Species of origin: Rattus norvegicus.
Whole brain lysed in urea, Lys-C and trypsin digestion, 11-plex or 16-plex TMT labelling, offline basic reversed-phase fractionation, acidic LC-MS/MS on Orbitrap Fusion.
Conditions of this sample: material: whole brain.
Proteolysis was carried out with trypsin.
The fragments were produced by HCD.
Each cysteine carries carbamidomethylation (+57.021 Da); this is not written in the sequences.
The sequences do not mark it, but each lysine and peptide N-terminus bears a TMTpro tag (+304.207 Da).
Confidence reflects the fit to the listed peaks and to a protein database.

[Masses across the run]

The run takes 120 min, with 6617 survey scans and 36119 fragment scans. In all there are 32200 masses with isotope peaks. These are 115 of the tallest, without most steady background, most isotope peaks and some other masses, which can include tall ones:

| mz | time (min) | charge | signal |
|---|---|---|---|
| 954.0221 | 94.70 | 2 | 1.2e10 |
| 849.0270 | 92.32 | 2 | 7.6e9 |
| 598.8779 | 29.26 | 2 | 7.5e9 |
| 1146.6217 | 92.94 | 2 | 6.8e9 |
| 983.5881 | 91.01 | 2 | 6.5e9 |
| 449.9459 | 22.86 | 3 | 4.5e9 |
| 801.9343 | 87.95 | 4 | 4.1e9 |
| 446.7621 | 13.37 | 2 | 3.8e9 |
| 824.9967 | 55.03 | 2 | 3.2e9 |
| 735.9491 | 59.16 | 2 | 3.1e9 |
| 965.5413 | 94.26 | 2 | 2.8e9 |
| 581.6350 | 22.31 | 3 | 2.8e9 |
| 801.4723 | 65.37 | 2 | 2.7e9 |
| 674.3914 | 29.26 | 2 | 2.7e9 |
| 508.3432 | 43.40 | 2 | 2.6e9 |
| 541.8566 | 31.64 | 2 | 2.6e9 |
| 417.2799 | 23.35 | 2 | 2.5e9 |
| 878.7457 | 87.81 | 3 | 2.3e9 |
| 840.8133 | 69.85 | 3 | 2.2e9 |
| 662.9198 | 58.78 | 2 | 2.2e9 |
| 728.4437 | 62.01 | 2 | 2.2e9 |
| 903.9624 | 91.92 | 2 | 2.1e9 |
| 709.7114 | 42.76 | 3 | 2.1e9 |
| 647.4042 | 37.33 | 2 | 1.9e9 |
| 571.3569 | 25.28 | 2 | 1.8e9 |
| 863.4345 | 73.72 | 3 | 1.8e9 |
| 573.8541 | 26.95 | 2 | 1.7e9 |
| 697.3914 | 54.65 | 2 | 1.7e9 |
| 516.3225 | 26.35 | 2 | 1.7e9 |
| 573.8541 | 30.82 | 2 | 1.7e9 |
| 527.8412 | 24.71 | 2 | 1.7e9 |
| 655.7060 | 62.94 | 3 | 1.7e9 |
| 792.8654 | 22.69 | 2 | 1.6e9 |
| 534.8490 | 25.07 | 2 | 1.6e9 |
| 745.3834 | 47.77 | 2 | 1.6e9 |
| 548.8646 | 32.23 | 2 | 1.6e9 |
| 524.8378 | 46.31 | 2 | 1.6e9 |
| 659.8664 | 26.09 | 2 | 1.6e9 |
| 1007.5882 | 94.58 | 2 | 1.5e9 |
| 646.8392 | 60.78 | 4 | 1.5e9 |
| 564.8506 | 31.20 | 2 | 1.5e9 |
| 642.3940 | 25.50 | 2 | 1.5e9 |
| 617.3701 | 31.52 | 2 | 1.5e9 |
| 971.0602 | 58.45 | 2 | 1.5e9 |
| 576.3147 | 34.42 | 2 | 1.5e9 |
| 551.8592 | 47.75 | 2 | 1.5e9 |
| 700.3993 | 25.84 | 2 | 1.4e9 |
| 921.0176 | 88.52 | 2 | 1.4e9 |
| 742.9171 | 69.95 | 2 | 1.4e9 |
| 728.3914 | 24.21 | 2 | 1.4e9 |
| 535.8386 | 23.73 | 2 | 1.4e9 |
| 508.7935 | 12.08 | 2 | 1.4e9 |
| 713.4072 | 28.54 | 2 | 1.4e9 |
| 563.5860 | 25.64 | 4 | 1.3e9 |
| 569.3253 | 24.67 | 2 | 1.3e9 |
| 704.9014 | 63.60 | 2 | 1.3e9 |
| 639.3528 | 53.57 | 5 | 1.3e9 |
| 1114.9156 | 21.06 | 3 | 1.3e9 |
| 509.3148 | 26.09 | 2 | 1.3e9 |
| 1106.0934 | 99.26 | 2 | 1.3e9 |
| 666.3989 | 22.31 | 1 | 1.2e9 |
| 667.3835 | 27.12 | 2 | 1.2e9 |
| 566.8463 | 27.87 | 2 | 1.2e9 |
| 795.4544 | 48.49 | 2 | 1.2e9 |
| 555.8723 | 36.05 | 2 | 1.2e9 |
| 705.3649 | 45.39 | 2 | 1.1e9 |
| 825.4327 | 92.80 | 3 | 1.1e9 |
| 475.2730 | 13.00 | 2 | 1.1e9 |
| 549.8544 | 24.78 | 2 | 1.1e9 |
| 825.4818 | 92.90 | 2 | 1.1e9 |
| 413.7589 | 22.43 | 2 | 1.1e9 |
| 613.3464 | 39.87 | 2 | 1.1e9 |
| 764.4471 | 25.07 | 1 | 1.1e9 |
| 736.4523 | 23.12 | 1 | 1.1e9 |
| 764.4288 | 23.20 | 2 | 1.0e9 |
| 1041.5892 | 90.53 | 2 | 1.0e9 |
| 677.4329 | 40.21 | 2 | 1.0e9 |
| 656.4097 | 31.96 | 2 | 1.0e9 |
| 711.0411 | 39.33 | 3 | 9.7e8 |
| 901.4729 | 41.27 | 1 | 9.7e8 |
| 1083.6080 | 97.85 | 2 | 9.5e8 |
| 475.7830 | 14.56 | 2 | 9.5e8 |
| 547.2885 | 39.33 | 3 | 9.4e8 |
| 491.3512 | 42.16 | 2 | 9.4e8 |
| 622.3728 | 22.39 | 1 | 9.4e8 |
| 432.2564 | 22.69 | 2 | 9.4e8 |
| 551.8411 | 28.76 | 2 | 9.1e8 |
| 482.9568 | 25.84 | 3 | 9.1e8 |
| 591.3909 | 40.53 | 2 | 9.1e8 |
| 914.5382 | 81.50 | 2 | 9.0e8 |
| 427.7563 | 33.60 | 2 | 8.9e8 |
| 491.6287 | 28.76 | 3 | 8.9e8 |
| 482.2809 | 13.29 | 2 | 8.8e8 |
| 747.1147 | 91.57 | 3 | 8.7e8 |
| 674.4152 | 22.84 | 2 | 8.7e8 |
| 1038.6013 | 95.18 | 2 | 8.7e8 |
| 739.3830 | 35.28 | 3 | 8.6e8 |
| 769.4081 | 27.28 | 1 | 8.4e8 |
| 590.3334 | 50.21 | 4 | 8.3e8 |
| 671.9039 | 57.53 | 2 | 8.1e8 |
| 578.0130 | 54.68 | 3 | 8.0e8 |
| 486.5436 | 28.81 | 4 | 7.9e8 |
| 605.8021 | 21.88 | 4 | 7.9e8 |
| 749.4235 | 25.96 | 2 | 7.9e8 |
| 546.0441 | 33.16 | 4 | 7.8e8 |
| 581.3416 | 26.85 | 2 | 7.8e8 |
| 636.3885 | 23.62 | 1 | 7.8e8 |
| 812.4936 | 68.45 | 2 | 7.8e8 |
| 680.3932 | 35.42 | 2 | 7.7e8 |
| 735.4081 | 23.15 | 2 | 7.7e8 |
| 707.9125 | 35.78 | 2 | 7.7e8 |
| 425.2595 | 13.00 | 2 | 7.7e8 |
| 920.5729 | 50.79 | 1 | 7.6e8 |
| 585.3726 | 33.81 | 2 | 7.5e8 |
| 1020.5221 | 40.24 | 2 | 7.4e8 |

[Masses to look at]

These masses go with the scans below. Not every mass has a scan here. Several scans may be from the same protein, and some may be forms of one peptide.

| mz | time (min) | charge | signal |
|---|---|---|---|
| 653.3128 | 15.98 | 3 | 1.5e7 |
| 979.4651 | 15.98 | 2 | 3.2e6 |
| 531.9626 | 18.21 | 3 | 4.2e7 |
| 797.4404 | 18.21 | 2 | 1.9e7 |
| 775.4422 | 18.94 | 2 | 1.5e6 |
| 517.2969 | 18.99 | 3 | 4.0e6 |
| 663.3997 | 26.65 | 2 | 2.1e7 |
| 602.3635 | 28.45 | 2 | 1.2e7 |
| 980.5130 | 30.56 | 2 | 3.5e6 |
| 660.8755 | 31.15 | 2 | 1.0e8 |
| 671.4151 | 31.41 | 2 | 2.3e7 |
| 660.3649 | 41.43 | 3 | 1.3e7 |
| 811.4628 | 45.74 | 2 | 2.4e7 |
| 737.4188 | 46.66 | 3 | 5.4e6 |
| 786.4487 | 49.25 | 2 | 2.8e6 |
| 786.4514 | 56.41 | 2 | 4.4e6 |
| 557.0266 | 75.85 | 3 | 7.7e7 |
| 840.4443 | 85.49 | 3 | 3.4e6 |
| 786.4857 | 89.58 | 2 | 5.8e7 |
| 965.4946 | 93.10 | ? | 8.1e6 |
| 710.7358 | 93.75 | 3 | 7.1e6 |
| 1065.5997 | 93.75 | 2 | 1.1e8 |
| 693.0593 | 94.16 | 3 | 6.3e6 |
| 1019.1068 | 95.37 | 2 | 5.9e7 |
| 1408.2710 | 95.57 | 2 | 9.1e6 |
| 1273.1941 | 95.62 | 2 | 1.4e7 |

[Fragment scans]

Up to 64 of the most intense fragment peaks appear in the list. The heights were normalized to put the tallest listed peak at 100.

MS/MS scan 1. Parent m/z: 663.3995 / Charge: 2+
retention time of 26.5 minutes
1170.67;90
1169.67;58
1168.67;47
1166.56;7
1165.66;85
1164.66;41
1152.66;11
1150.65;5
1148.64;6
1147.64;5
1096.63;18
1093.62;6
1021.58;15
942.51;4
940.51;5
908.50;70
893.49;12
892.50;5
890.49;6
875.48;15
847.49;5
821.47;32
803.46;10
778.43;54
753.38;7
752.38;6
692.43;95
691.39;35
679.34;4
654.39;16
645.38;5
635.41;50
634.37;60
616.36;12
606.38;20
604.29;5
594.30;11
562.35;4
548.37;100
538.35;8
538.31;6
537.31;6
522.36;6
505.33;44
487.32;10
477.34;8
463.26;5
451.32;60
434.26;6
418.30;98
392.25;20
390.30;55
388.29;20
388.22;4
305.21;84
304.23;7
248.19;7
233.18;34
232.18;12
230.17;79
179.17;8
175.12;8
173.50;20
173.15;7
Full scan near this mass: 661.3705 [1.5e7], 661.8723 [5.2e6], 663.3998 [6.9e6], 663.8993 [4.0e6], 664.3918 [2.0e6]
Top candidate: ISTGDPK (confidence 55%) / none of these (confidence 45%)
Peak identities:
* 305.21 = intact tag
* 390.30 = a1+
* 418.30 = b1+
* 451.32 = y1+
* 477.34 = a2+
* 487.32 = b2-H2O+
* 505.33 = b2+
* 548.37 = y2+
* 606.38 = b3+
* 654.39 = parent-H2O++
* 778.43 = b5+
* 803.46 = y5-H2O+
* 821.47 = y5+
* 847.49 = a6+
* 875.48 = b6+
* 890.49 = y6-H2O+
* 908.50 = y6+

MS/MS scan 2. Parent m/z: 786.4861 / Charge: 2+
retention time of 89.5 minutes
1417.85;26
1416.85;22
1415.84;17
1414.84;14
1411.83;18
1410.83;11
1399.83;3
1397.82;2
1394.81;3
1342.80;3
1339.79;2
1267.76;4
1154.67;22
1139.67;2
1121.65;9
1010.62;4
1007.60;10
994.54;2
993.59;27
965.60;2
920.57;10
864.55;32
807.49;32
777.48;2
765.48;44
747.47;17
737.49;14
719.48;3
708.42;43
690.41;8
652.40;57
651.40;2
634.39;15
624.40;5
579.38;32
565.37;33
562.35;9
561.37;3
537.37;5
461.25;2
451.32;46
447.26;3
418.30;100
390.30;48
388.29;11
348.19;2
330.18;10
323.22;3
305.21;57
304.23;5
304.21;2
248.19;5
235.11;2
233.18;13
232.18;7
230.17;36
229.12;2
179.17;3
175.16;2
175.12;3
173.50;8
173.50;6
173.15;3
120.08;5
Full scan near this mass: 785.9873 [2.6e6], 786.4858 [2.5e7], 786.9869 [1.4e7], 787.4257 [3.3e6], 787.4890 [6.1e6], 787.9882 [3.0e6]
Top candidate: IFSIVEQK (confidence 99%)
From: Histidine--tRNA ligase, cytoplasmic (Hars1, Q4QQV4)
Peak identities:
* 120.08 = F immonium
* 229.12 = int(VE)
* 235.11 = int(FS)
* 305.21 = intact tag
* 330.18 = int(FSI-H2O)
* 348.19 = int(FSI)
* 390.30 = a1+
* 418.30 = b1+
* 447.26 = int(FSIV)
* 451.32 = y1+
* 537.37 = a2+
* 561.37 = y2-H2O+
* 562.35 = y2-NH3+
* 565.37 = b2+
* 579.38 = y2+
* 624.40 = a3+
* 634.39 = b3-H2O+
* 652.40 = b3+
* 690.41 = y3-H2O+
* 708.42 = y3+
* 737.49 = a4+
* 747.47 = b4-H2O+
* 765.48 = b4+
* 777.48 = parent-H2O++
* 807.49 = y4+
* 864.55 = b5+
* 920.57 = y5+
* 965.60 = a6+
* 993.59 = b6+
* 1007.60 = y6+
* 1121.65 = b7+
* 1154.67 = y7+

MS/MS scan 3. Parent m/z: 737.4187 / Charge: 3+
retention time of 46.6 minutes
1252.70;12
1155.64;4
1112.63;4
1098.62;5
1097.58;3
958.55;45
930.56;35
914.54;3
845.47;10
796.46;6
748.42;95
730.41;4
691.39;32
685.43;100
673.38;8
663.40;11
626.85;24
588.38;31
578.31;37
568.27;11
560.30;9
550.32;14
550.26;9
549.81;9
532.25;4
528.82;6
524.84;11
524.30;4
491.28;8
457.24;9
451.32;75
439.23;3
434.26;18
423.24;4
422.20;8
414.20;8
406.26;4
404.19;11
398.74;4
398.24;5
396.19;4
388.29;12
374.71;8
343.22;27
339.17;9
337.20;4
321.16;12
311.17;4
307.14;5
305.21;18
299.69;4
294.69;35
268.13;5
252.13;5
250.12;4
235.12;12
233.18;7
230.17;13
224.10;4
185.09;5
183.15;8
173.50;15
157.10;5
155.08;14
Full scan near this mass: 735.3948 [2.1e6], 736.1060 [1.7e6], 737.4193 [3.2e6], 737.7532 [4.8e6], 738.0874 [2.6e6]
Top candidate: EGSLGPLPGPSTQPHK (confidence 99%)
From: Cadherin EGF LAG seven-pass G-type receptor 2 (Celsr2, Q9QYP2)
Peak identities:
* 155.08 = int(GP)
* 157.10 = int(PS-CO)
* 185.09 = int(PS)
* 235.12 = int(PH)
* 252.13 = int(PGP)
* 294.69 = y2++
* 305.21 = intact tag
* 339.17 = int(PGPS)
* 343.22 = y3++
* 398.74 = y4-NH3++
* 406.26 = a1+
* 414.20 = int(PSTQ)
* 434.26 = b1+
* 451.32 = y1+
* 491.28 = b2+
* 549.81 = y7++
* 550.32 = a3+
* 560.30 = b3-H2O+
* 568.27 = int(PGPSTQ)
* 578.31 = b3+
* 588.38 = y2+
* 626.85 = y9++
* 663.40 = a4+
* 673.38 = b4-H2O+
* 685.43 = y3+
* 691.39 = b4+
* 730.41 = b5-H2O+
* 748.42 = b5+
* 796.46 = y4-NH3+
* 845.47 = b6+
* 914.54 = y5+
* 930.56 = a7+
* 958.55 = b7+
* 1098.62 = y7+
* 1112.63 = b9+
* 1155.64 = y8+
* 1252.70 = y9+

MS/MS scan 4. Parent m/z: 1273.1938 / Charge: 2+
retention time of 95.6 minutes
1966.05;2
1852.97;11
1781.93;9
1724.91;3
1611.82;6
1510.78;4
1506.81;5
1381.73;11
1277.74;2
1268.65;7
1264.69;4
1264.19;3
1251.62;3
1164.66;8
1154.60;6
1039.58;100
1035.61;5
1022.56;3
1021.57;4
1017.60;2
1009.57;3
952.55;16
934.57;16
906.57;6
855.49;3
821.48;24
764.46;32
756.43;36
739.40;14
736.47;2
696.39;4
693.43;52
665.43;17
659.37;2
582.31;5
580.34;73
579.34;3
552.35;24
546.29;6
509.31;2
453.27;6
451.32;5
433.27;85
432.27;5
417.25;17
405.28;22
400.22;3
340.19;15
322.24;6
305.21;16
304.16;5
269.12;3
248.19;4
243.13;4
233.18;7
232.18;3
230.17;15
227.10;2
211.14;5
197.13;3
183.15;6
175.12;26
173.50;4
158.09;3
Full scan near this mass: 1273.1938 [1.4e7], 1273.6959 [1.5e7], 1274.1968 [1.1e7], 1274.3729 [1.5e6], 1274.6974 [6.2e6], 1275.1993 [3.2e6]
Top candidate: QFIAGLTELNDSPVPLELER (confidence 99%)
From: Syntaxin binding protein 5L (Stxbp5l, A0ABK0LEH5)
Peak identities:
* 158.09 = y1-NH3+
* 175.12 = y1+
* 183.15 = int(PL-CO)
* 197.13 = int(PV)
* 211.14 = int(PL)
* 243.13 = int(EL)
* 304.16 = y2+
* 305.21 = intact tag
* 340.19 = int(PLE)
* 400.22 = y3-NH3+
* 405.28 = a1+
* 417.25 = y3+
* 433.27 = b1+
* 453.27 = int(PLEL)
* 546.29 = y4+
* 552.35 = a2+
* 580.34 = b2+
* 582.31 = int(PLELE)
* 659.37 = y5+
* 665.43 = a3+
* 693.43 = b3+
* 736.47 = a4+
* 739.40 = y6-NH3+
* 756.43 = y6+
* 764.46 = b4+
* 821.48 = b5+
* 855.49 = y7+
* 906.57 = a6+
* 934.57 = b6+
* 952.55 = y8+
* 1017.60 = b7-H2O+
* 1021.57 = y9-H2O+
* 1022.56 = y9-NH3+
* 1035.61 = b7+
* 1039.58 = y9+
* 1154.60 = y10+
* 1164.66 = b8+
* 1251.62 = y11-NH3+
* 1264.19 = parent-H2O++
* 1264.69 = parent-NH3++
* 1268.65 = y11+
* 1277.74 = b9+
* 1381.73 = y12+
* 1506.81 = b11+
* 1510.78 = y13+
* 1611.82 = y14+
* 1724.91 = y15+
* 1781.93 = y16+
* 1852.97 = y17+
* 1966.05 = y18+

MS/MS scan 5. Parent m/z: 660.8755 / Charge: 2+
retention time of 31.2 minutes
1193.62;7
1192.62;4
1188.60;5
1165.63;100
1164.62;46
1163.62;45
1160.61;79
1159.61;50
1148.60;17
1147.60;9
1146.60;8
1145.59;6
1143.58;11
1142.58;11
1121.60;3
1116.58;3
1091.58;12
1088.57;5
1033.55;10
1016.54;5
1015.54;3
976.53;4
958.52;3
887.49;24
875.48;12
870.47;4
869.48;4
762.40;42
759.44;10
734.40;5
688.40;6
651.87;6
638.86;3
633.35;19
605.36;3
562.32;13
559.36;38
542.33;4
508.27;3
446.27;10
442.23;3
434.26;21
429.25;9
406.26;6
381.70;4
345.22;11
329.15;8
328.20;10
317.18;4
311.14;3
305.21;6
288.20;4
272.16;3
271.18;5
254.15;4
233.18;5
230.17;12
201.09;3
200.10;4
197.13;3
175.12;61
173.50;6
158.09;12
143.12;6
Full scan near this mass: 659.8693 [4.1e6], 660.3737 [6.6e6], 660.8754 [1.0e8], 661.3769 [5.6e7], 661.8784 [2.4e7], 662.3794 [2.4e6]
Top candidate: EQAELTGIR (confidence 99%)
From: Serine/threonine-protein phosphatase PGAM5, mitochondrial (Pgam5, Q562B5)
Peak identities:
* 158.09 = y1-NH3+
* 175.12 = y1+
* 200.10 = int(QA)
* 201.09 = int(AE)
* 254.15 = int(LTG-H2O)
* 271.18 = y2-NH3+
* 272.16 = int(LTG)
* 288.20 = y2+
* 305.21 = intact tag
* 311.14 = int(QAE-H2O)
* 328.20 = y3-NH3+
* 329.15 = int(QAE)
* 345.22 = y3+
* 406.26 = a1+
* 429.25 = y4-NH3+
* 434.26 = b1+
* 442.23 = int(QAEL)
* 446.27 = y4+
* 542.33 = y5-NH3+
* 559.36 = y5+
* 562.32 = b2+
* 605.36 = a3+
* 633.35 = b3+
* 651.87 = parent-H2O++
* 688.40 = y6+
* 734.40 = a4+
* 759.44 = y7+
* 762.40 = b4+
* 869.48 = y8-H2O+
* 870.47 = y8-NH3+
* 875.48 = b5+
* 887.49 = y8+
* 958.52 = b6-H2O+
* 976.53 = b6+
* 1015.54 = b7-H2O+
* 1033.55 = b7+

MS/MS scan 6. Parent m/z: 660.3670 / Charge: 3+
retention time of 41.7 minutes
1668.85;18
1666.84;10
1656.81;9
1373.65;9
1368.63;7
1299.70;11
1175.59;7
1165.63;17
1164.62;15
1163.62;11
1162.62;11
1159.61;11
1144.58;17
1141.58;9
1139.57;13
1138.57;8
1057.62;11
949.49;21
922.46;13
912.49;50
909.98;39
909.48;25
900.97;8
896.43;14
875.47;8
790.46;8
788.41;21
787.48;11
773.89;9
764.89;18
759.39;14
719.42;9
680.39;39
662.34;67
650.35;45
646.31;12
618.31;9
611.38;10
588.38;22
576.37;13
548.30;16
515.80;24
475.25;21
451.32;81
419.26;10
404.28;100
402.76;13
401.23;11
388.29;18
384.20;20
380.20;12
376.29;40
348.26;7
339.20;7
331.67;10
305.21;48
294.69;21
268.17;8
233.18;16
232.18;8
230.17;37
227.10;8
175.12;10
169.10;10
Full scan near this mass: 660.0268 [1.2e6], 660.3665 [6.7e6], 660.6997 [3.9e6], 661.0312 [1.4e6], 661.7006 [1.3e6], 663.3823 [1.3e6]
Top candidate: VPFRPEPGDGGDK (confidence 90%)
From: YLP motif-containing protein 1 (Ylpm1, A0A0G2JYQ3)
Peak identities:
* 305.21 = intact tag
* 376.29 = a1+
* 401.23 = int(PFR)
* 402.76 = b4++
* 404.28 = b1+
* 451.32 = y1+
* 475.25 = y7++
* 515.80 = b6++
* 650.35 = b9++
* 680.39 = y4+
* 764.89 = b12++
* 787.48 = b4-NH3+
* 788.41 = y12++
* 949.49 = y7+
* 1175.59 = y9+
* 1299.70 = b9+
Another precursor seems to contribute: NENPYPAVAMHK [z=3] - b2+ 548.30, y2+ 588.38, b3+ 662.34, y3+ 719.42, b4+ 759.39, y4+ 790.46, b5+ 922.46, y7+ 1057.62

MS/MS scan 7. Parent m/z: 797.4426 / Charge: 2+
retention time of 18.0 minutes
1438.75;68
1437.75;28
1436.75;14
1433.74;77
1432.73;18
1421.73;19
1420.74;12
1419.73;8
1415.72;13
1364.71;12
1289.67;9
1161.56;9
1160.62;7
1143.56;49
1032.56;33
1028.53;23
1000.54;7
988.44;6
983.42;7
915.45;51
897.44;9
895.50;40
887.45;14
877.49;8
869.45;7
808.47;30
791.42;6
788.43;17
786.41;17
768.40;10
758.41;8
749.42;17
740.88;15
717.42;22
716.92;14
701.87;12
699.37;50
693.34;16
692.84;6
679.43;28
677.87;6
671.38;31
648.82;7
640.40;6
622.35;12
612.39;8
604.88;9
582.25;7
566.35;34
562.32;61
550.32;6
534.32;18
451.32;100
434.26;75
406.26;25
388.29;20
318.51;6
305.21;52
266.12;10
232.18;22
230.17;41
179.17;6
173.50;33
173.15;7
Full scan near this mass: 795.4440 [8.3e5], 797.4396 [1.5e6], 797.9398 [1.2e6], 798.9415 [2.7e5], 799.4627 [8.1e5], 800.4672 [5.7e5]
Top candidate: EQHSELDK (confidence 99%)
From: Peripherin (Prph, P21807)
Peak identities:
* 266.12 = int(QH)
* 305.21 = intact tag
* 406.26 = a1+
* 434.26 = b1+
* 451.32 = y1+
* 534.32 = a2+
* 562.32 = b2+
* 566.35 = y2+
* 671.38 = a3+
* 679.43 = y3+
* 699.37 = b3+
* 758.41 = a4+
* 768.40 = b4-H2O+
* 786.41 = b4+
* 788.43 = parent-H2O++
* 808.47 = y4+
* 877.49 = y5-H2O+
* 887.45 = a5+
* 895.50 = y5+
* 897.44 = b5-H2O+
* 915.45 = b5+
* 1000.54 = a6+
* 1028.53 = b6+
* 1032.56 = y6+
* 1143.56 = b7+
* 1160.62 = y7+

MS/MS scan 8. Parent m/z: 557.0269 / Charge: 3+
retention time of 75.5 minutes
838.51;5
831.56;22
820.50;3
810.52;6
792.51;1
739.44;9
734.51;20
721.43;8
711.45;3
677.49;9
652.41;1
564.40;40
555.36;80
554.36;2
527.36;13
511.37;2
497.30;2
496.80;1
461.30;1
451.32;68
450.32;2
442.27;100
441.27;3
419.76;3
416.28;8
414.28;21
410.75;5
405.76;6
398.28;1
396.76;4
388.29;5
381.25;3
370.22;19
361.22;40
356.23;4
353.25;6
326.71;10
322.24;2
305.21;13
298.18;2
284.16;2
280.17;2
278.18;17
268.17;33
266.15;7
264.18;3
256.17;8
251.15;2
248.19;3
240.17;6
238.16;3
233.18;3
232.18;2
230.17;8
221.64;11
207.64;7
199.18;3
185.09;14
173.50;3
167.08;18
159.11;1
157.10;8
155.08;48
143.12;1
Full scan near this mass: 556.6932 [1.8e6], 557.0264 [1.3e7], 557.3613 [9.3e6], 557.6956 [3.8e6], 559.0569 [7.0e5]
Top candidate: HLPSVPGLLK (confidence 99%)
From: Amine oxidase [flavin-containing] B (Maob, P19643)
Peak identities:
* 155.08 = int(PG)
* 157.10 = int(PS-CO)
* 167.08 = int(PS-H2O)
* 185.09 = int(PS)
* 221.64 = b1++
* 266.15 = int(PSV-H2O)
* 268.17 = int(PGL)
* 278.18 = b2++
* 280.17 = int(LPS-H2O)
* 284.16 = int(PSV)
* 298.18 = int(LPS)
* 305.21 = intact tag
* 326.71 = b3++
* 361.22 = b4-H2O++
* 370.22 = b4++
* 381.25 = int(PGLL)
* 410.75 = b5-H2O++
* 414.28 = a1+
* 416.28 = y5++
* 419.76 = b5++
* 442.27 = b1+
* 451.32 = y1+
* 496.80 = b7++
* 527.36 = a2+
* 555.36 = b2+
* 564.40 = y2+
* 652.41 = b3+
* 677.49 = y3+
* 711.45 = a4+
* 721.43 = b4-H2O+
* 734.51 = y4+
* 739.44 = b4+
* 810.52 = a5+
* 820.50 = b5-H2O+
* 831.56 = y5+
* 838.51 = b5+

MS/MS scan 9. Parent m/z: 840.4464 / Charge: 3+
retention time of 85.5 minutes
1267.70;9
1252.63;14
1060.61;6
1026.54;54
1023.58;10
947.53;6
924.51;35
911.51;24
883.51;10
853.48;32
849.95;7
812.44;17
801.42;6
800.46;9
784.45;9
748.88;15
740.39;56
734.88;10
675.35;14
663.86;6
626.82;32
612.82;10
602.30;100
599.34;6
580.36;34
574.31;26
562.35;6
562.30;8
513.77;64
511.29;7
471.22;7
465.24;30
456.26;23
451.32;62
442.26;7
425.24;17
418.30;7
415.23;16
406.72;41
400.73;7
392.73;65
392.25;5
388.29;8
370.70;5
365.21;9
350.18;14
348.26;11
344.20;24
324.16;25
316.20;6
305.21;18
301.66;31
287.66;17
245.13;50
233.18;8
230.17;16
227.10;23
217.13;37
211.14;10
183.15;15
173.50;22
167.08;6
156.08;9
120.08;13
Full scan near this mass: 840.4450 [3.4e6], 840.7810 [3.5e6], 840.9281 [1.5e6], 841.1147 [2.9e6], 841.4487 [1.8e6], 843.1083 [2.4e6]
Top candidate: CHPLVDPEPFVALCEK (confidence 99%)
From: von Willebrand factor (Vwf, F1M957)
Peak identities:
* 120.08 = F immonium
* 183.15 = int(PL-CO)
* 211.14 = int(PL)
* 217.13 = int(PF-CO)
* 227.10 = int(PE)
* 245.13 = int(PF)
* 301.66 = b2++
* 305.21 = intact tag
* 324.16 = int(PEP)
* 344.20 = int(PFV)
* 350.18 = b3++
* 370.70 = y3++
* 406.72 = b4++
* 415.23 = int(PFVA)
* 425.24 = int(PLVD)
* 451.32 = y1+
* 456.26 = b5++
* 465.24 = b1+
* 471.22 = int(PEPF)
* 513.77 = b6++
* 562.30 = b7++
* 562.35 = y2-H2O+
* 574.31 = a2+
* 580.36 = y2+
* 602.30 = b2+
* 626.82 = b8++
* 675.35 = b9++
* 740.39 = y3+
* 748.88 = b10++
* 784.45 = a4+
* 812.44 = b4+
* 853.48 = y4+
* 883.51 = a5+
* 911.51 = b5+
* 924.51 = y5+
* 1023.58 = y6+
* 1026.54 = b6+
* 1252.63 = b8+
* 1267.70 = y8+

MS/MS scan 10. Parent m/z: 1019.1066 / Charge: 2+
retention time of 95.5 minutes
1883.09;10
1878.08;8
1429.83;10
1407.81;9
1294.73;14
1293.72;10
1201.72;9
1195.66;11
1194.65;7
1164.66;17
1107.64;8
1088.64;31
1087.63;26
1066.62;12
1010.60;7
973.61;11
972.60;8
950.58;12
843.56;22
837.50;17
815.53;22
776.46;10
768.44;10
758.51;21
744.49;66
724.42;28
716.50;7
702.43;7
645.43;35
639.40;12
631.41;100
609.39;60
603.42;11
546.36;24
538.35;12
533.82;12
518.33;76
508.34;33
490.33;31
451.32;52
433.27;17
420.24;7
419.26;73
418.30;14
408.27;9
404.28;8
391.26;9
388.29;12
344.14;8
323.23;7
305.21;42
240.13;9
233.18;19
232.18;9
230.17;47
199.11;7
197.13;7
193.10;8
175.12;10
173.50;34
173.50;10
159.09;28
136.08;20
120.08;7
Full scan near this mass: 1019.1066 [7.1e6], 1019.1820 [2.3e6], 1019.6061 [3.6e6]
Top candidate: NVLIVEDIIDTGK (confidence 99%)
From: Hypoxanthine-guanine phosphoribosyltransferase (Hprt1, P27605)
Peak identities:
* 305.21 = intact tag
* 344.14 = int(VED)
* 391.26 = a1+
* 419.26 = b1+
* 451.32 = y1+
* 490.33 = a2+
* 508.34 = y2+
* 518.33 = b2+
* 603.42 = a3+
* 609.39 = y3+
* 631.41 = b3+
* 716.50 = a4+
* 724.42 = y4+
* 744.49 = b4+
* 837.50 = y5+
* 843.56 = b5+
* 950.58 = y6+
* 972.60 = b6+
* 1010.60 = parent-NH3++
* 1087.63 = b7+
* 1088.64 = b7+ 13C
* 1194.65 = y8+
* 1293.72 = y9+
* 1294.73 = y9+ 13C

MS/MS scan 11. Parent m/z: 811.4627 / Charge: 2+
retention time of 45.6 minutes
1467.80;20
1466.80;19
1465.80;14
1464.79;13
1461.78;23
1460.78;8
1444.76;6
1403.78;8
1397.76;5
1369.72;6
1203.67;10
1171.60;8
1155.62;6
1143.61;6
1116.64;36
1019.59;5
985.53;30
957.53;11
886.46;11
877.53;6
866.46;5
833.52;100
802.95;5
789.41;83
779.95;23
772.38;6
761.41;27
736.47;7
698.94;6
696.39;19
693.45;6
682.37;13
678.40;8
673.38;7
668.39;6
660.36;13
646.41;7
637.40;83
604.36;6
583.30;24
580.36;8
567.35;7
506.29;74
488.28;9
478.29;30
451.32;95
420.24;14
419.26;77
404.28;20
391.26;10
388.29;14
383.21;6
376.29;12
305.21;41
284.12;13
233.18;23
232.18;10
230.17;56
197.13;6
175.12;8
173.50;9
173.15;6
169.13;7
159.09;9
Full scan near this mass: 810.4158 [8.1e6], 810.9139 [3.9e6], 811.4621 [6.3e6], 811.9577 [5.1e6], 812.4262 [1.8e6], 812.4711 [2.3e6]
Top candidate: NSPGEPVWK (confidence 99%)
From: Sec1 family domain-containing protein 1 (Scfd1, Q62991)
Peak identities:
* 159.09 = W immonium
* 169.13 = int(PV-CO)
* 197.13 = int(PV)
* 284.12 = int(PGE)
* 305.21 = intact tag
* 383.21 = int(PVW)
* 391.26 = a1+
* 419.26 = b1+
* 451.32 = y1+
* 478.29 = a2+
* 488.28 = b2-H2O+
* 506.29 = b2+
* 637.40 = y2+
* 660.36 = b4+
* 736.47 = y3+
* 761.41 = a5+
* 772.38 = b5-NH3+
* 789.41 = b5+
* 802.95 = parent-NH3++
* 833.52 = y4+
* 886.46 = b6+
* 957.53 = a7+
* 985.53 = b7+
* 1019.59 = y6+
* 1116.64 = y7+
* 1143.61 = a8+
* 1171.60 = b8+
* 1203.67 = y8+

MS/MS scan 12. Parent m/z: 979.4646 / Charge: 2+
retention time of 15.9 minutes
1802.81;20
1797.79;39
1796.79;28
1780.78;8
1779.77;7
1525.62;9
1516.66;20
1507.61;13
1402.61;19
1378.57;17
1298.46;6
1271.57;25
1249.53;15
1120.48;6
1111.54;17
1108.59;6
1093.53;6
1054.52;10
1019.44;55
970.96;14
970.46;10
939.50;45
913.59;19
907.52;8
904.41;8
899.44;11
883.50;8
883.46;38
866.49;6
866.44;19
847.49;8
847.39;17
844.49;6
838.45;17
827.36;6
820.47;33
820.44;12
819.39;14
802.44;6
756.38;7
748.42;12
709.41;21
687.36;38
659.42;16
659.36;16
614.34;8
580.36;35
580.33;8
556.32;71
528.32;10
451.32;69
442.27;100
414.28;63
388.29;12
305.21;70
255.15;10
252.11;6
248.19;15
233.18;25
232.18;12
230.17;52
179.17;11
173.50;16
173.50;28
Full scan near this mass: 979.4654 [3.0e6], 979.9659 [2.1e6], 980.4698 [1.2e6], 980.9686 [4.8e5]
Top candidate: HNMCGDTEEEK (confidence 99%)
From: Glutathione S-transferase Mu 5 (Gstm5, Q9Z1B2)
Peak identities:
* 305.21 = intact tag
* 414.28 = a1+
* 442.27 = b1+
* 451.32 = y1+
* 528.32 = a2+
* 556.32 = b2+
* 580.36 = y2+
* 659.36 = a3+
* 687.36 = b3+
* 709.41 = y3+
* 819.39 = a4+
* 820.44 = y4-H2O+
* 838.45 = y4+
* 847.39 = b4+
* 904.41 = b5+
* 939.50 = y5+
* 970.46 = parent-H2O++
* 970.96 = parent-NH3++
* 1019.44 = b6+
* 1054.52 = y6+
* 1093.53 = y7-H2O+
* 1111.54 = y7+
* 1120.48 = b7+
* 1249.53 = b8+
* 1271.57 = y8+
* 1378.57 = b9+
* 1402.61 = y9+
* 1507.61 = b10+
* 1516.66 = y10+

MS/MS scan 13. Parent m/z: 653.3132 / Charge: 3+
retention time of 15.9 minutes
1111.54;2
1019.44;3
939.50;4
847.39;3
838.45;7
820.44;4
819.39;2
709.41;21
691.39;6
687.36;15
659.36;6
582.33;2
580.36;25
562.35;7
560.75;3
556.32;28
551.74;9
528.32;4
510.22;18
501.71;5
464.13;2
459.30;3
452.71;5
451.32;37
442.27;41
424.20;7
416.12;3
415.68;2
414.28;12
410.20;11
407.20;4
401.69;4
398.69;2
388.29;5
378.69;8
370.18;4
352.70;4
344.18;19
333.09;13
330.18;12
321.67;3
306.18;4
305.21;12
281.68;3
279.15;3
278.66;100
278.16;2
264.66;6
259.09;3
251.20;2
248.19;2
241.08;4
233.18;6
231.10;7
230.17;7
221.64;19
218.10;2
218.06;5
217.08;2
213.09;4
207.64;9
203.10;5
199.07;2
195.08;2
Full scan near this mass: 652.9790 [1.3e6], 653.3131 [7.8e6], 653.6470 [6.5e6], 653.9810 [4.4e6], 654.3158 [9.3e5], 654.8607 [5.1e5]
Same neutral mass as scan 12, in a different charge state and at about the same time. Shared peaks include that scan's b4+, b6+, y1+, y2+, y3+, y4+, y5+ and y7+.
Top candidate: HNMCGDTEEEK (confidence 99%)
From: Glutathione S-transferase Mu 5 (Gstm5, Q9Z1B2)
Peak identities:
* 199.07 = int(DT-H2O)
* 203.10 = int(TE-CO)
* 213.09 = int(TE-H2O)
* 217.08 = int(DT)
* 218.06 = int(CG)
* 221.64 = b1++
* 231.10 = int(TE)
* 241.08 = int(EE-H2O)
* 259.09 = int(EE)
* 278.66 = b2++
* 281.68 = y2-H2O++
* 305.21 = intact tag
* 333.09 = int(CGD)
* 344.18 = b3++
* 414.28 = a1+
* 415.68 = b4-NH3++
* 424.20 = b4++
* 442.27 = b1+
* 451.32 = y1+
* 452.71 = b5++
* 464.13 = int(MCGD)
* 501.71 = b6-NH3++
* 510.22 = b6++
* 528.32 = a2+
* 551.74 = b7-H2O++
* 556.32 = b2+
* 560.75 = b7++
* 562.35 = y2-H2O+
* 580.36 = y2+
* 659.36 = a3+
* 687.36 = b3+
* 691.39 = y3-H2O+
* 709.41 = y3+
* 819.39 = a4+
* 820.44 = y4-H2O+
* 838.45 = y4+
* 847.39 = b4+
* 939.50 = y5+
* 1019.44 = b6+
* 1111.54 = y7+

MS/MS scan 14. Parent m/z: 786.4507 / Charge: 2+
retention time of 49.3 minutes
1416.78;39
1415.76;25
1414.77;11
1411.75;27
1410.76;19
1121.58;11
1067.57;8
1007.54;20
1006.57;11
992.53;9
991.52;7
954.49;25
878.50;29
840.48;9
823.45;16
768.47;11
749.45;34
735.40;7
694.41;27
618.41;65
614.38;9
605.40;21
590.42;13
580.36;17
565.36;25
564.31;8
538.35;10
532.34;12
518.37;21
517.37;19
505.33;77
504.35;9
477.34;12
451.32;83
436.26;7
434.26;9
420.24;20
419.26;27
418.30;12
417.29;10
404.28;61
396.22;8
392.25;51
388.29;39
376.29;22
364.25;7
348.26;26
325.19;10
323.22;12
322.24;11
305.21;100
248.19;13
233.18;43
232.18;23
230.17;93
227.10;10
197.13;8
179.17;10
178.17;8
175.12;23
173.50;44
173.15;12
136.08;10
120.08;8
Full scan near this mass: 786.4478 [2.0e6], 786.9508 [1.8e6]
Top candidate: SLIMEENK (confidence 99%)
From: Multimerin 2 (Mmrn2, A0A8I6GHU7)
Peak identities:
* 305.21 = intact tag
* 364.25 = a1+
* 392.25 = b1+
* 451.32 = y1+
* 477.34 = a2+
* 505.33 = b2+
* 565.36 = y2+
* 590.42 = a3+
* 618.41 = b3+
* 694.41 = y3+
* 749.45 = b4+
* 823.45 = y4+
* 878.50 = b5+
* 954.49 = y5+
* 1007.54 = b6+
* 1067.57 = y6+
* 1121.58 = b7+

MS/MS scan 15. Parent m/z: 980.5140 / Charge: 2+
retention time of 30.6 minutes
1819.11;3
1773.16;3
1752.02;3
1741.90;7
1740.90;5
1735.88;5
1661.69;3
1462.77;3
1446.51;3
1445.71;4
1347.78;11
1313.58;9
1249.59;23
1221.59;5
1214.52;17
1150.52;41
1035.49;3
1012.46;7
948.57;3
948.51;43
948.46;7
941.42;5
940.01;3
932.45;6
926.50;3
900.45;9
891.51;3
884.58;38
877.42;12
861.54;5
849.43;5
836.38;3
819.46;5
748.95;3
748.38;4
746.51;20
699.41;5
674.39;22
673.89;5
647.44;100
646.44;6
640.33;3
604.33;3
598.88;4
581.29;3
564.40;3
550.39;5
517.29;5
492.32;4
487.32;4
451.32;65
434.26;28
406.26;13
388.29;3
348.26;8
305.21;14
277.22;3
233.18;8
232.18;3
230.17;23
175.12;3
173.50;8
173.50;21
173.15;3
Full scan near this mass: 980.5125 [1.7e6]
Top candidate: EM[Oxidation]SGSEASDVPVK (confidence 99%)
From: Complement C4 (C4, P08649)
Peak identities:
* 305.21 = intact tag
* 406.26 = a1+
* 434.26 = b1+
* 451.32 = y1+
* 517.29 = b2-CH4SO+
* 550.39 = y2+
* 581.29 = b2+
* 604.33 = b3-CH4SO+
* 640.33 = a3+
* 647.44 = y3+
* 746.51 = y4+
* 748.38 = b5-CH4SO+
* 861.54 = y5+
* 877.42 = b6-CH4SO+
* 941.42 = b6+
* 948.46 = b7-CH4SO+
* 948.51 = parent-CH4SO++
* 948.57 = y6+
* 1012.46 = b7+
* 1035.49 = b8-CH4SO+
* 1150.52 = b9-CH4SO+
* 1214.52 = b9+
* 1249.59 = b10-CH4SO+
* 1313.58 = b10+
* 1445.71 = b12-CH4SO+
* 1462.77 = y12-CH4SO+

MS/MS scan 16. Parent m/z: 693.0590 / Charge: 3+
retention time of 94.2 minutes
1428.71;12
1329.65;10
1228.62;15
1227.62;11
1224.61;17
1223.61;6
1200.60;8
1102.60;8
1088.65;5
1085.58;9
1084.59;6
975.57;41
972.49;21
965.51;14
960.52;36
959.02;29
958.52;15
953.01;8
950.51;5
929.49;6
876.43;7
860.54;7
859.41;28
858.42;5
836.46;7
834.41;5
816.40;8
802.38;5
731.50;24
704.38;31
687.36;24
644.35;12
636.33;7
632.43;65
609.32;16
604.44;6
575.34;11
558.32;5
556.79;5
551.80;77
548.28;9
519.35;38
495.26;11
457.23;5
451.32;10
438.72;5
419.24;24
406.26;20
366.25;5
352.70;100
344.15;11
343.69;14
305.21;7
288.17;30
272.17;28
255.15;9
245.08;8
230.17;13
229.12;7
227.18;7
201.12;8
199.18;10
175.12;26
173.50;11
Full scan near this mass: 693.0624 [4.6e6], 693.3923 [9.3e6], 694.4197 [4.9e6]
Top candidate: TLLVEDILGDERFPR (confidence 99%)
From: cAMP and cAMP-inhibited cGMP 3',5'-cyclic phosphodiesterase 10A (Pde10a, Q9QYJ6)
Peak identities:
* 175.12 = y1+
* 199.18 = int(LL-CO)
* 201.12 = int(VE-CO)
* 227.18 = int(LL)
* 229.12 = int(VE)
* 245.08 = int(ED)
* 255.15 = y2-NH3+
* 272.17 = y2+
* 288.17 = y4++
* 305.21 = intact tag
* 343.69 = y5-H2O++
* 344.15 = int(VED)
* 352.70 = y5++
* 406.26 = b1+
* 419.24 = y3+
* 438.72 = y7++
* 457.23 = int(LVED)
* 495.26 = y8++
* 519.35 = b2+
* 551.80 = y9++
* 558.32 = y4-NH3+
* 575.34 = y4+
* 604.44 = a3+
* 609.32 = y10++
* 632.43 = b3+
* 687.36 = y5-NH3+
* 704.38 = y5+
* 731.50 = b4+
* 802.38 = y6-NH3+
* 836.46 = y14++
* 858.42 = y7-H2O+
* 859.41 = y7-NH3+
* 860.54 = b5+
* 876.43 = y7+
* 972.49 = y8-NH3+
* 975.57 = b6+
* 1084.59 = y9-H2O+
* 1085.58 = y9-NH3+
* 1088.65 = b7+
* 1102.60 = y9+
* 1200.60 = y10-NH3+
* 1329.65 = y11-NH3+
* 1428.71 = y12-NH3+

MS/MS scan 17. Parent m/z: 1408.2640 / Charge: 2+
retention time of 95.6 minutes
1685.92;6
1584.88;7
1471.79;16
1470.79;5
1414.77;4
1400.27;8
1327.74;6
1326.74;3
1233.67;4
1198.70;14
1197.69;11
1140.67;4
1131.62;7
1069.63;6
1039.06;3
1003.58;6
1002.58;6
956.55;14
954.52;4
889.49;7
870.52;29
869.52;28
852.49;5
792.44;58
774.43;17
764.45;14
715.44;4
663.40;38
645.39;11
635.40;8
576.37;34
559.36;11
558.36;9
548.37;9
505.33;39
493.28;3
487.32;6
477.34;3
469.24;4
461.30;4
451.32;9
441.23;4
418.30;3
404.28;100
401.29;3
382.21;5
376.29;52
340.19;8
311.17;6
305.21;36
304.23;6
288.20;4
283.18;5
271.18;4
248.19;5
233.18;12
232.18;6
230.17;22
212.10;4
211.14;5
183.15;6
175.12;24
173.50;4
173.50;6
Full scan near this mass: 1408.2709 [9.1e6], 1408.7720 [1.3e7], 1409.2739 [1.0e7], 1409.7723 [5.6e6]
Top candidate: VTASEPLETLGSEGALSPGGVASLLR (confidence 90%)
From: Complement C4 (C4, P08649)
Peak identities:
* 175.12 = y1+
* 183.15 = int(PL-CO)
* 211.14 = int(PL)
* 212.10 = int(PGG)
* 271.18 = y2-NH3+
* 288.20 = y2+
* 305.21 = intact tag
* 311.17 = int(PGGV)
* 340.19 = int(EPL)
* 376.29 = a1+
* 382.21 = int(PGGVA)
* 401.29 = y3+
* 404.28 = b1+
* 441.23 = int(PLET)
* 469.24 = int(PGGVAS)
* 477.34 = a2+
* 487.32 = b2-H2O+
* 505.33 = b2+
* 548.37 = a3+
* 558.36 = b3-H2O+
* 559.36 = y5+
* 576.37 = b3+
* 635.40 = a4+
* 645.39 = b4-H2O+
* 663.40 = b4+
* 715.44 = y7+
* 764.45 = a5+
* 774.43 = b5-H2O+
* 792.44 = b5+
* 852.49 = y9-NH3+
* 869.52 = y9+
* 870.52 = y9+ 13C
* 889.49 = b6+
* 956.55 = y10+
* 1002.58 = b7+
* 1003.58 = b7+ 13C
* 1069.63 = y11+
* 1131.62 = b8+
* 1140.67 = y12+
* 1197.69 = y13+
* 1198.70 = y13+ 13C
* 1326.74 = y14+
* 1327.74 = b10-H2O+
* 1470.79 = y16+
* 1471.79 = b12-H2O+

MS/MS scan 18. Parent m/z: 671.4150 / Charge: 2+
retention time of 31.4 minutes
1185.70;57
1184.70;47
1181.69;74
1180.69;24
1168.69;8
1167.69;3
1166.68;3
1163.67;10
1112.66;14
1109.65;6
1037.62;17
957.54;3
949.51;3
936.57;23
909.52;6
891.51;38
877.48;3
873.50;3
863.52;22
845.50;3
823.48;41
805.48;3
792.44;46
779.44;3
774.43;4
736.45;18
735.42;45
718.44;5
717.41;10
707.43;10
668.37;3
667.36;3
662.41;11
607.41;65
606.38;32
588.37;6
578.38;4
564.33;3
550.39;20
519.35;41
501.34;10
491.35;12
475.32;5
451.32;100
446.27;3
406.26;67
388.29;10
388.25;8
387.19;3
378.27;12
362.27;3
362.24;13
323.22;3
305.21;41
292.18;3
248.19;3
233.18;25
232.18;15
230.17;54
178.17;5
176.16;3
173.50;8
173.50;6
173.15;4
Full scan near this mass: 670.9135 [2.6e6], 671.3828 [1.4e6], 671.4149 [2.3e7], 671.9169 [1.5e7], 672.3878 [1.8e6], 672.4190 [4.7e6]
Top candidate: TLSEGVK (confidence 99%)
From: ATP binding cassette subfamily A member 9 (Abca9, A0A0G2K3S4)
Peak identities:
* 305.21 = intact tag
* 378.27 = a1+
* 387.19 = int(LSEG)
* 406.26 = b1+
* 451.32 = y1+
* 491.35 = a2+
* 501.34 = b2-H2O+
* 519.35 = b2+
* 550.39 = y2+
* 578.38 = a3+
* 588.37 = b3-H2O+
* 606.38 = b3+
* 607.41 = y3+
* 662.41 = parent-H2O++
* 707.43 = a4+
* 717.41 = b4-H2O+
* 718.44 = y4-H2O+
* 735.42 = b4+
* 736.45 = y4+
* 774.43 = b5-H2O+
* 792.44 = b5+
* 805.48 = y5-H2O+
* 823.48 = y5+
* 863.52 = a6+
* 873.50 = b6-H2O+
* 891.51 = b6+
* 936.57 = y6+

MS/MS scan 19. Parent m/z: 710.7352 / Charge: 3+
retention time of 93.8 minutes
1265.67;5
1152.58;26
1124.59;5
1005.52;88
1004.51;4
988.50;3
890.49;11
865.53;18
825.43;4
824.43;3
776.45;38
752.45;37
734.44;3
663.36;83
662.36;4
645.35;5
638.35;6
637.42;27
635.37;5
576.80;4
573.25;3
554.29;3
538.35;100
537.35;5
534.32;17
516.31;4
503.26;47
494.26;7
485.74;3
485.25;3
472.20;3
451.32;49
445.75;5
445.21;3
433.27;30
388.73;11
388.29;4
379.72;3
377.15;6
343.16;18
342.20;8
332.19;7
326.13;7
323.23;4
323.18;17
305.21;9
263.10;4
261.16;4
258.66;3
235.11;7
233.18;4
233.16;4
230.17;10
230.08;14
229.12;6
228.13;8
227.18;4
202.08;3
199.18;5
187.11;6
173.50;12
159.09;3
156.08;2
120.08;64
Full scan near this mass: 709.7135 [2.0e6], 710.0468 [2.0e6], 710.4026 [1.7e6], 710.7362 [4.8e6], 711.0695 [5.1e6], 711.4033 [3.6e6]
Top candidate: QTELNDFLLDVSK (confidence 99%)
From: cAMP and cAMP-inhibited cGMP 3',5'-cyclic phosphodiesterase 10A (Pde10a, Q9QYJ6)
Peak identities:
* 120.08 = F immonium
* 187.11 = int(VS)
* 199.18 = int(LL-CO)
* 202.08 = int(ND-CO)
* 227.18 = int(LL)
* 228.13 = int(LN)
* 229.12 = int(LD)
* 230.08 = int(ND)
* 233.16 = int(FL-CO)
* 235.11 = int(DF-CO)
* 261.16 = int(FL)
* 263.10 = int(DF)
* 305.21 = intact tag
* 342.20 = int(LLD)
* 343.16 = int(LND)
* 377.15 = int(NDF)
* 433.27 = b1+
* 451.32 = y1+
* 472.20 = int(ELND)
* 516.31 = b2-H2O+
* 534.32 = b2+
* 538.35 = y2+
* 635.37 = a3+
* 637.42 = y3+
* 645.35 = b3-H2O+
* 663.36 = b3+
* 734.44 = y4-H2O+
* 752.45 = y4+
* 776.45 = b4+
* 865.53 = y5+
* 890.49 = b5+
* 988.50 = b6-NH3+
* 1005.52 = b6+
* 1124.59 = a7+
* 1152.58 = b7+
* 1265.67 = b8+

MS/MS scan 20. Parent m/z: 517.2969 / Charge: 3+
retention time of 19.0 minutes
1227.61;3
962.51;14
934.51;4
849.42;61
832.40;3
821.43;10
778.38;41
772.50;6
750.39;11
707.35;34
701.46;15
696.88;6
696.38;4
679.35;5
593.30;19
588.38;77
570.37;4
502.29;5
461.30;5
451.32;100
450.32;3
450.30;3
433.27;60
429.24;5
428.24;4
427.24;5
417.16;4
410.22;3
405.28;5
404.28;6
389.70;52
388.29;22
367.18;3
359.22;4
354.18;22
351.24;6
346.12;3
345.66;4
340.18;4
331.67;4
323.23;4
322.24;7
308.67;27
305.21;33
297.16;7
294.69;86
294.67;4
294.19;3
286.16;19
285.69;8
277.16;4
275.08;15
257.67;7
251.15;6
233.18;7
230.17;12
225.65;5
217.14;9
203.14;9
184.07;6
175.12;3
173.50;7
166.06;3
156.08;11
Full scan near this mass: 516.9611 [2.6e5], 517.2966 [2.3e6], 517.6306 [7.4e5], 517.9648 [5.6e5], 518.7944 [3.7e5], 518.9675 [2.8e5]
Top candidate: QCNAAIHK (confidence 99%)
From: Protein kinase C delta type (Prkcd, P09215)
Peak identities:
* 251.15 = int(IH)
* 275.08 = int(CN)
* 294.69 = y2++
* 305.21 = intact tag
* 346.12 = int(CNA)
* 351.24 = y3++
* 405.28 = a1+
* 417.16 = int(CNAA)
* 433.27 = b1+
* 451.32 = y1+
* 570.37 = y2-H2O+
* 588.38 = y2+
* 593.30 = b2+
* 679.35 = a3+
* 701.46 = y3+
* 707.35 = b3+
* 750.39 = a4+
* 772.50 = y4+
* 778.38 = b4+
* 821.43 = a5+
* 832.40 = b5-NH3+
* 849.42 = b5+
* 934.51 = a6+
* 962.51 = b6+

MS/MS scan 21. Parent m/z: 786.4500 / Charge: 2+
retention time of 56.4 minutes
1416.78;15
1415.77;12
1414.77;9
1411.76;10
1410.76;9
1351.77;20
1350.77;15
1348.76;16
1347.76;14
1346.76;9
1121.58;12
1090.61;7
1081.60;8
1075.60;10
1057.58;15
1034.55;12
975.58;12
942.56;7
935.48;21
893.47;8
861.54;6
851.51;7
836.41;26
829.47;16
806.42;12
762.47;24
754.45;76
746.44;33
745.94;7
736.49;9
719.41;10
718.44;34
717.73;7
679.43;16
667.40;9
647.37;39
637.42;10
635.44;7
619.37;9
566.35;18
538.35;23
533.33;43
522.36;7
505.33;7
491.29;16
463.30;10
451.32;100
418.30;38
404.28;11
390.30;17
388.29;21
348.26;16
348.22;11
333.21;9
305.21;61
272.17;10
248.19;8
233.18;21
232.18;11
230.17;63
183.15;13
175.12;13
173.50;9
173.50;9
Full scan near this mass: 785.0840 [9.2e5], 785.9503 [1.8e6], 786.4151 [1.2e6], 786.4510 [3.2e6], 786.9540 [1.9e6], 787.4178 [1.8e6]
Top candidate: LDNVM[Oxidation]LDK (confidence 99%)
From: Protein kinase C delta type (Prkcd, P09215)
Peak identities:
* 305.21 = intact tag
* 390.30 = a1+
* 418.30 = b1+
* 451.32 = y1+
* 505.33 = a2+
* 533.33 = b2+
* 566.35 = y2+
* 619.37 = a3+
* 647.37 = b3+
* 679.43 = y3+
* 718.44 = a4+
* 746.44 = b4+
* 754.45 = parent-CH4SO++
* 762.47 = y4-CH4SO+
* 829.47 = b5-CH4SO+
* 861.54 = y5-CH4SO+
* 893.47 = b5+
* 942.56 = b6-CH4SO+
* 975.58 = y6-CH4SO+
* 1057.58 = b7-CH4SO+
* 1090.61 = y7-CH4SO+
* 1121.58 = b7+

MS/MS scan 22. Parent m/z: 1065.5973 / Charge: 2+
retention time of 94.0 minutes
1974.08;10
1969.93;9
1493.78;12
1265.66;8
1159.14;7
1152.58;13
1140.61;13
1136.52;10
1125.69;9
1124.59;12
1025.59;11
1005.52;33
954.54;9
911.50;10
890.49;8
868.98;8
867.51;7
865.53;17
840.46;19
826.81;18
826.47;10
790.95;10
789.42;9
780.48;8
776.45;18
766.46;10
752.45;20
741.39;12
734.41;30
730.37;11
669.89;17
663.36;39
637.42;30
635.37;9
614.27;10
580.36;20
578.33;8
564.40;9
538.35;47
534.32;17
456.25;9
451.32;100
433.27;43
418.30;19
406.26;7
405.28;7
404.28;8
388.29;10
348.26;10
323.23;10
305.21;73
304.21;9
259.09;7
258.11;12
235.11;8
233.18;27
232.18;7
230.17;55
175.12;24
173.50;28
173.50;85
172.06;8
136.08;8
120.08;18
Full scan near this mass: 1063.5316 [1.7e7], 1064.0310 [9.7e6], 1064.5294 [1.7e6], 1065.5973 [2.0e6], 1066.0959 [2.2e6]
Same neutral mass as scan 19, at another charge and at about the same time. Recurring here: that scan's b6+, b7+, b8+, y1+, y2+, y3+, y4+ and y5+.
Top candidate: QTELNDFLLDVSK (confidence 99%)
From: cAMP and cAMP-inhibited cGMP 3',5'-cyclic phosphodiesterase 10A (Pde10a, Q9QYJ6)
Peak identities:
* 120.08 = F immonium
* 305.21 = intact tag
* 405.28 = a1+
* 433.27 = b1+
* 451.32 = y1+
* 534.32 = b2+
* 538.35 = y2+
* 635.37 = a3+
* 637.42 = y3+
* 663.36 = b3+
* 752.45 = y4+
* 776.45 = b4+
* 840.46 = y12-H2O++
* 865.53 = y5+
* 890.49 = b5+
* 1005.52 = b6+
* 1124.59 = a7+
* 1125.69 = y7+
* 1152.58 = b7+
* 1265.66 = b8+
* 1493.78 = b10+

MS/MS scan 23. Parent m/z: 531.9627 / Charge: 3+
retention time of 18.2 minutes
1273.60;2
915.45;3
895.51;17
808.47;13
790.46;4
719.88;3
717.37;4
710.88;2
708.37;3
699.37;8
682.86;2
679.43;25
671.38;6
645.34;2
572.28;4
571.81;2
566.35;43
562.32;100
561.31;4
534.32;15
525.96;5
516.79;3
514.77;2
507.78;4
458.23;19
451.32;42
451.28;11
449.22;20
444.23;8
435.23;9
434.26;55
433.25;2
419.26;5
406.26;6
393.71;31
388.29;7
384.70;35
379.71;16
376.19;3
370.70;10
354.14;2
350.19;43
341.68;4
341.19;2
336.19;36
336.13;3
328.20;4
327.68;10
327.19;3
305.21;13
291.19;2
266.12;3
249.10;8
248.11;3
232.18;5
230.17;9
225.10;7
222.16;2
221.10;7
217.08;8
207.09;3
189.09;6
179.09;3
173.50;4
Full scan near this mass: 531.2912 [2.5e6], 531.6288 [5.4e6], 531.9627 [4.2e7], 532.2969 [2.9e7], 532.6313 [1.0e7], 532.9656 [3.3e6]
Same neutral mass as scan 7, in a different charge state and at about the same time. Shared peaks include scan 7's b2+, b3+, b5+, y1+, y2+, y3+, y4+ and y5+.
Top candidate: EQHSELDK (confidence 99%)
From: Peripherin (Prph, P21807)
Peak identities:
* 189.09 = int(SE-CO)
* 207.09 = int(HS-H2O)
* 217.08 = int(SE)
* 225.10 = int(HS)
* 266.12 = int(QH)
* 305.21 = intact tag
* 336.13 = int(HSE-H2O)
* 341.19 = b3-H2O++
* 341.68 = b3-NH3++
* 350.19 = b3++
* 354.14 = int(HSE)
* 384.70 = b4-H2O++
* 393.71 = b4++
* 406.26 = a1+
* 434.26 = b1+
* 449.22 = b5-H2O++
* 451.32 = y1+
* 458.23 = b5++
* 507.78 = y6-H2O++
* 514.77 = b6++
* 516.79 = y6++
* 525.96 = parent-H2O+++
* 534.32 = a2+
* 562.32 = b2+
* 566.35 = y2+
* 571.81 = y7-H2O++
* 572.28 = b7++
* 671.38 = a3+
* 679.43 = y3+
* 699.37 = b3+
* 790.46 = y4-H2O+
* 808.47 = y4+
* 895.51 = y5+
* 915.45 = b5+

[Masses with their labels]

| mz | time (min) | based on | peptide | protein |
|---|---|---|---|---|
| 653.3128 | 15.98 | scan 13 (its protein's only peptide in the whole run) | HNMCGDTEEEK | Gstm5 (rests on one peptide) |
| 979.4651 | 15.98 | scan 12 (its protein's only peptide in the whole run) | HNMCGDTEEEK | Gstm5 (rests on one peptide) |
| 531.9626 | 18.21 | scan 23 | EQHSELDK | Prph |
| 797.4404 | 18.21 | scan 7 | EQHSELDK | Prph |
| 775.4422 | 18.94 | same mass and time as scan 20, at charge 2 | QCNAAIHK | Prkcd |
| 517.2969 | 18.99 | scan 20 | QCNAAIHK | Prkcd |
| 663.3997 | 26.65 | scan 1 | ISTGDPK (uncertain) | - |
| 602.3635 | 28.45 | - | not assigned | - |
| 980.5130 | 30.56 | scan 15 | EM[Oxidation]SGSEASDVPVK | C4 |
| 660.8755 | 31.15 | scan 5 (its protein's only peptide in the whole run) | EQAELTGIR | Pgam5 (rests on one peptide) |
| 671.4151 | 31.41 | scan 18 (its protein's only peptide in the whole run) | TLSEGVK | Abca9 (rests on one peptide) |
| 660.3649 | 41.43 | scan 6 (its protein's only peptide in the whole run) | VPFRPEPGDGGDK | Ylpm1 (rests on one peptide) |
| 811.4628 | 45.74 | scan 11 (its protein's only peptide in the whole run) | NSPGEPVWK | Scfd1 (rests on one peptide) |
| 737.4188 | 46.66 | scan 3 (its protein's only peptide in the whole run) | EGSLGPLPGPSTQPHK | Celsr2 (rests on one peptide) |
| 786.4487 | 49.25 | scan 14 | SLIMEENK | Mmrn2 |
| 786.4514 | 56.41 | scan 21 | LDNVM[Oxidation]LDK | Prkcd |
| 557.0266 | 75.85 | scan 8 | HLPSVPGLLK | Maob |
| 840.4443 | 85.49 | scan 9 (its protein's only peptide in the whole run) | CHPLVDPEPFVALCEK | Vwf (rests on one peptide) |
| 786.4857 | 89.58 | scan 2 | IFSIVEQK | Hars1 |
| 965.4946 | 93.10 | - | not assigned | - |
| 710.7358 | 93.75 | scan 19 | QTELNDFLLDVSK | Pde10a |
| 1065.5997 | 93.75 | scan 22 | QTELNDFLLDVSK | Pde10a |
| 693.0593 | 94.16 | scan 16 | TLLVEDILGDERFPR | Pde10a |
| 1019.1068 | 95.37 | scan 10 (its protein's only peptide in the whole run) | NVLIVEDIIDTGK | Hprt1 (rests on one peptide) |
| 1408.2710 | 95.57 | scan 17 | VTASEPLETLGSEGALSPGGVASLLR | C4 |
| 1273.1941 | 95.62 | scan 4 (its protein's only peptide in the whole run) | QFIAGLTELNDSPVPLELER | Stxbp5l (rests on one peptide) |

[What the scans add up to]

- Scans 15 and 17: 2 peptides of Complement C4 (C4, P08649). These scans cover residues 390-402 and 975-1000 of its 1737 residues.
- Scans 16, 19 and 22: 2 peptides of cAMP and cAMP-inhibited cGMP 3',5'-cyclic phosphodiesterase 10A (Pde10a, Q9QYJ6). These scans cover residues 171-185 and 256-268 of its 794 residues.
- Scans 20 and 21: 2 peptides of Protein kinase C delta type (Prkcd, P09215). These scans cover residues 191-198 and 474-481 of its 673 residues.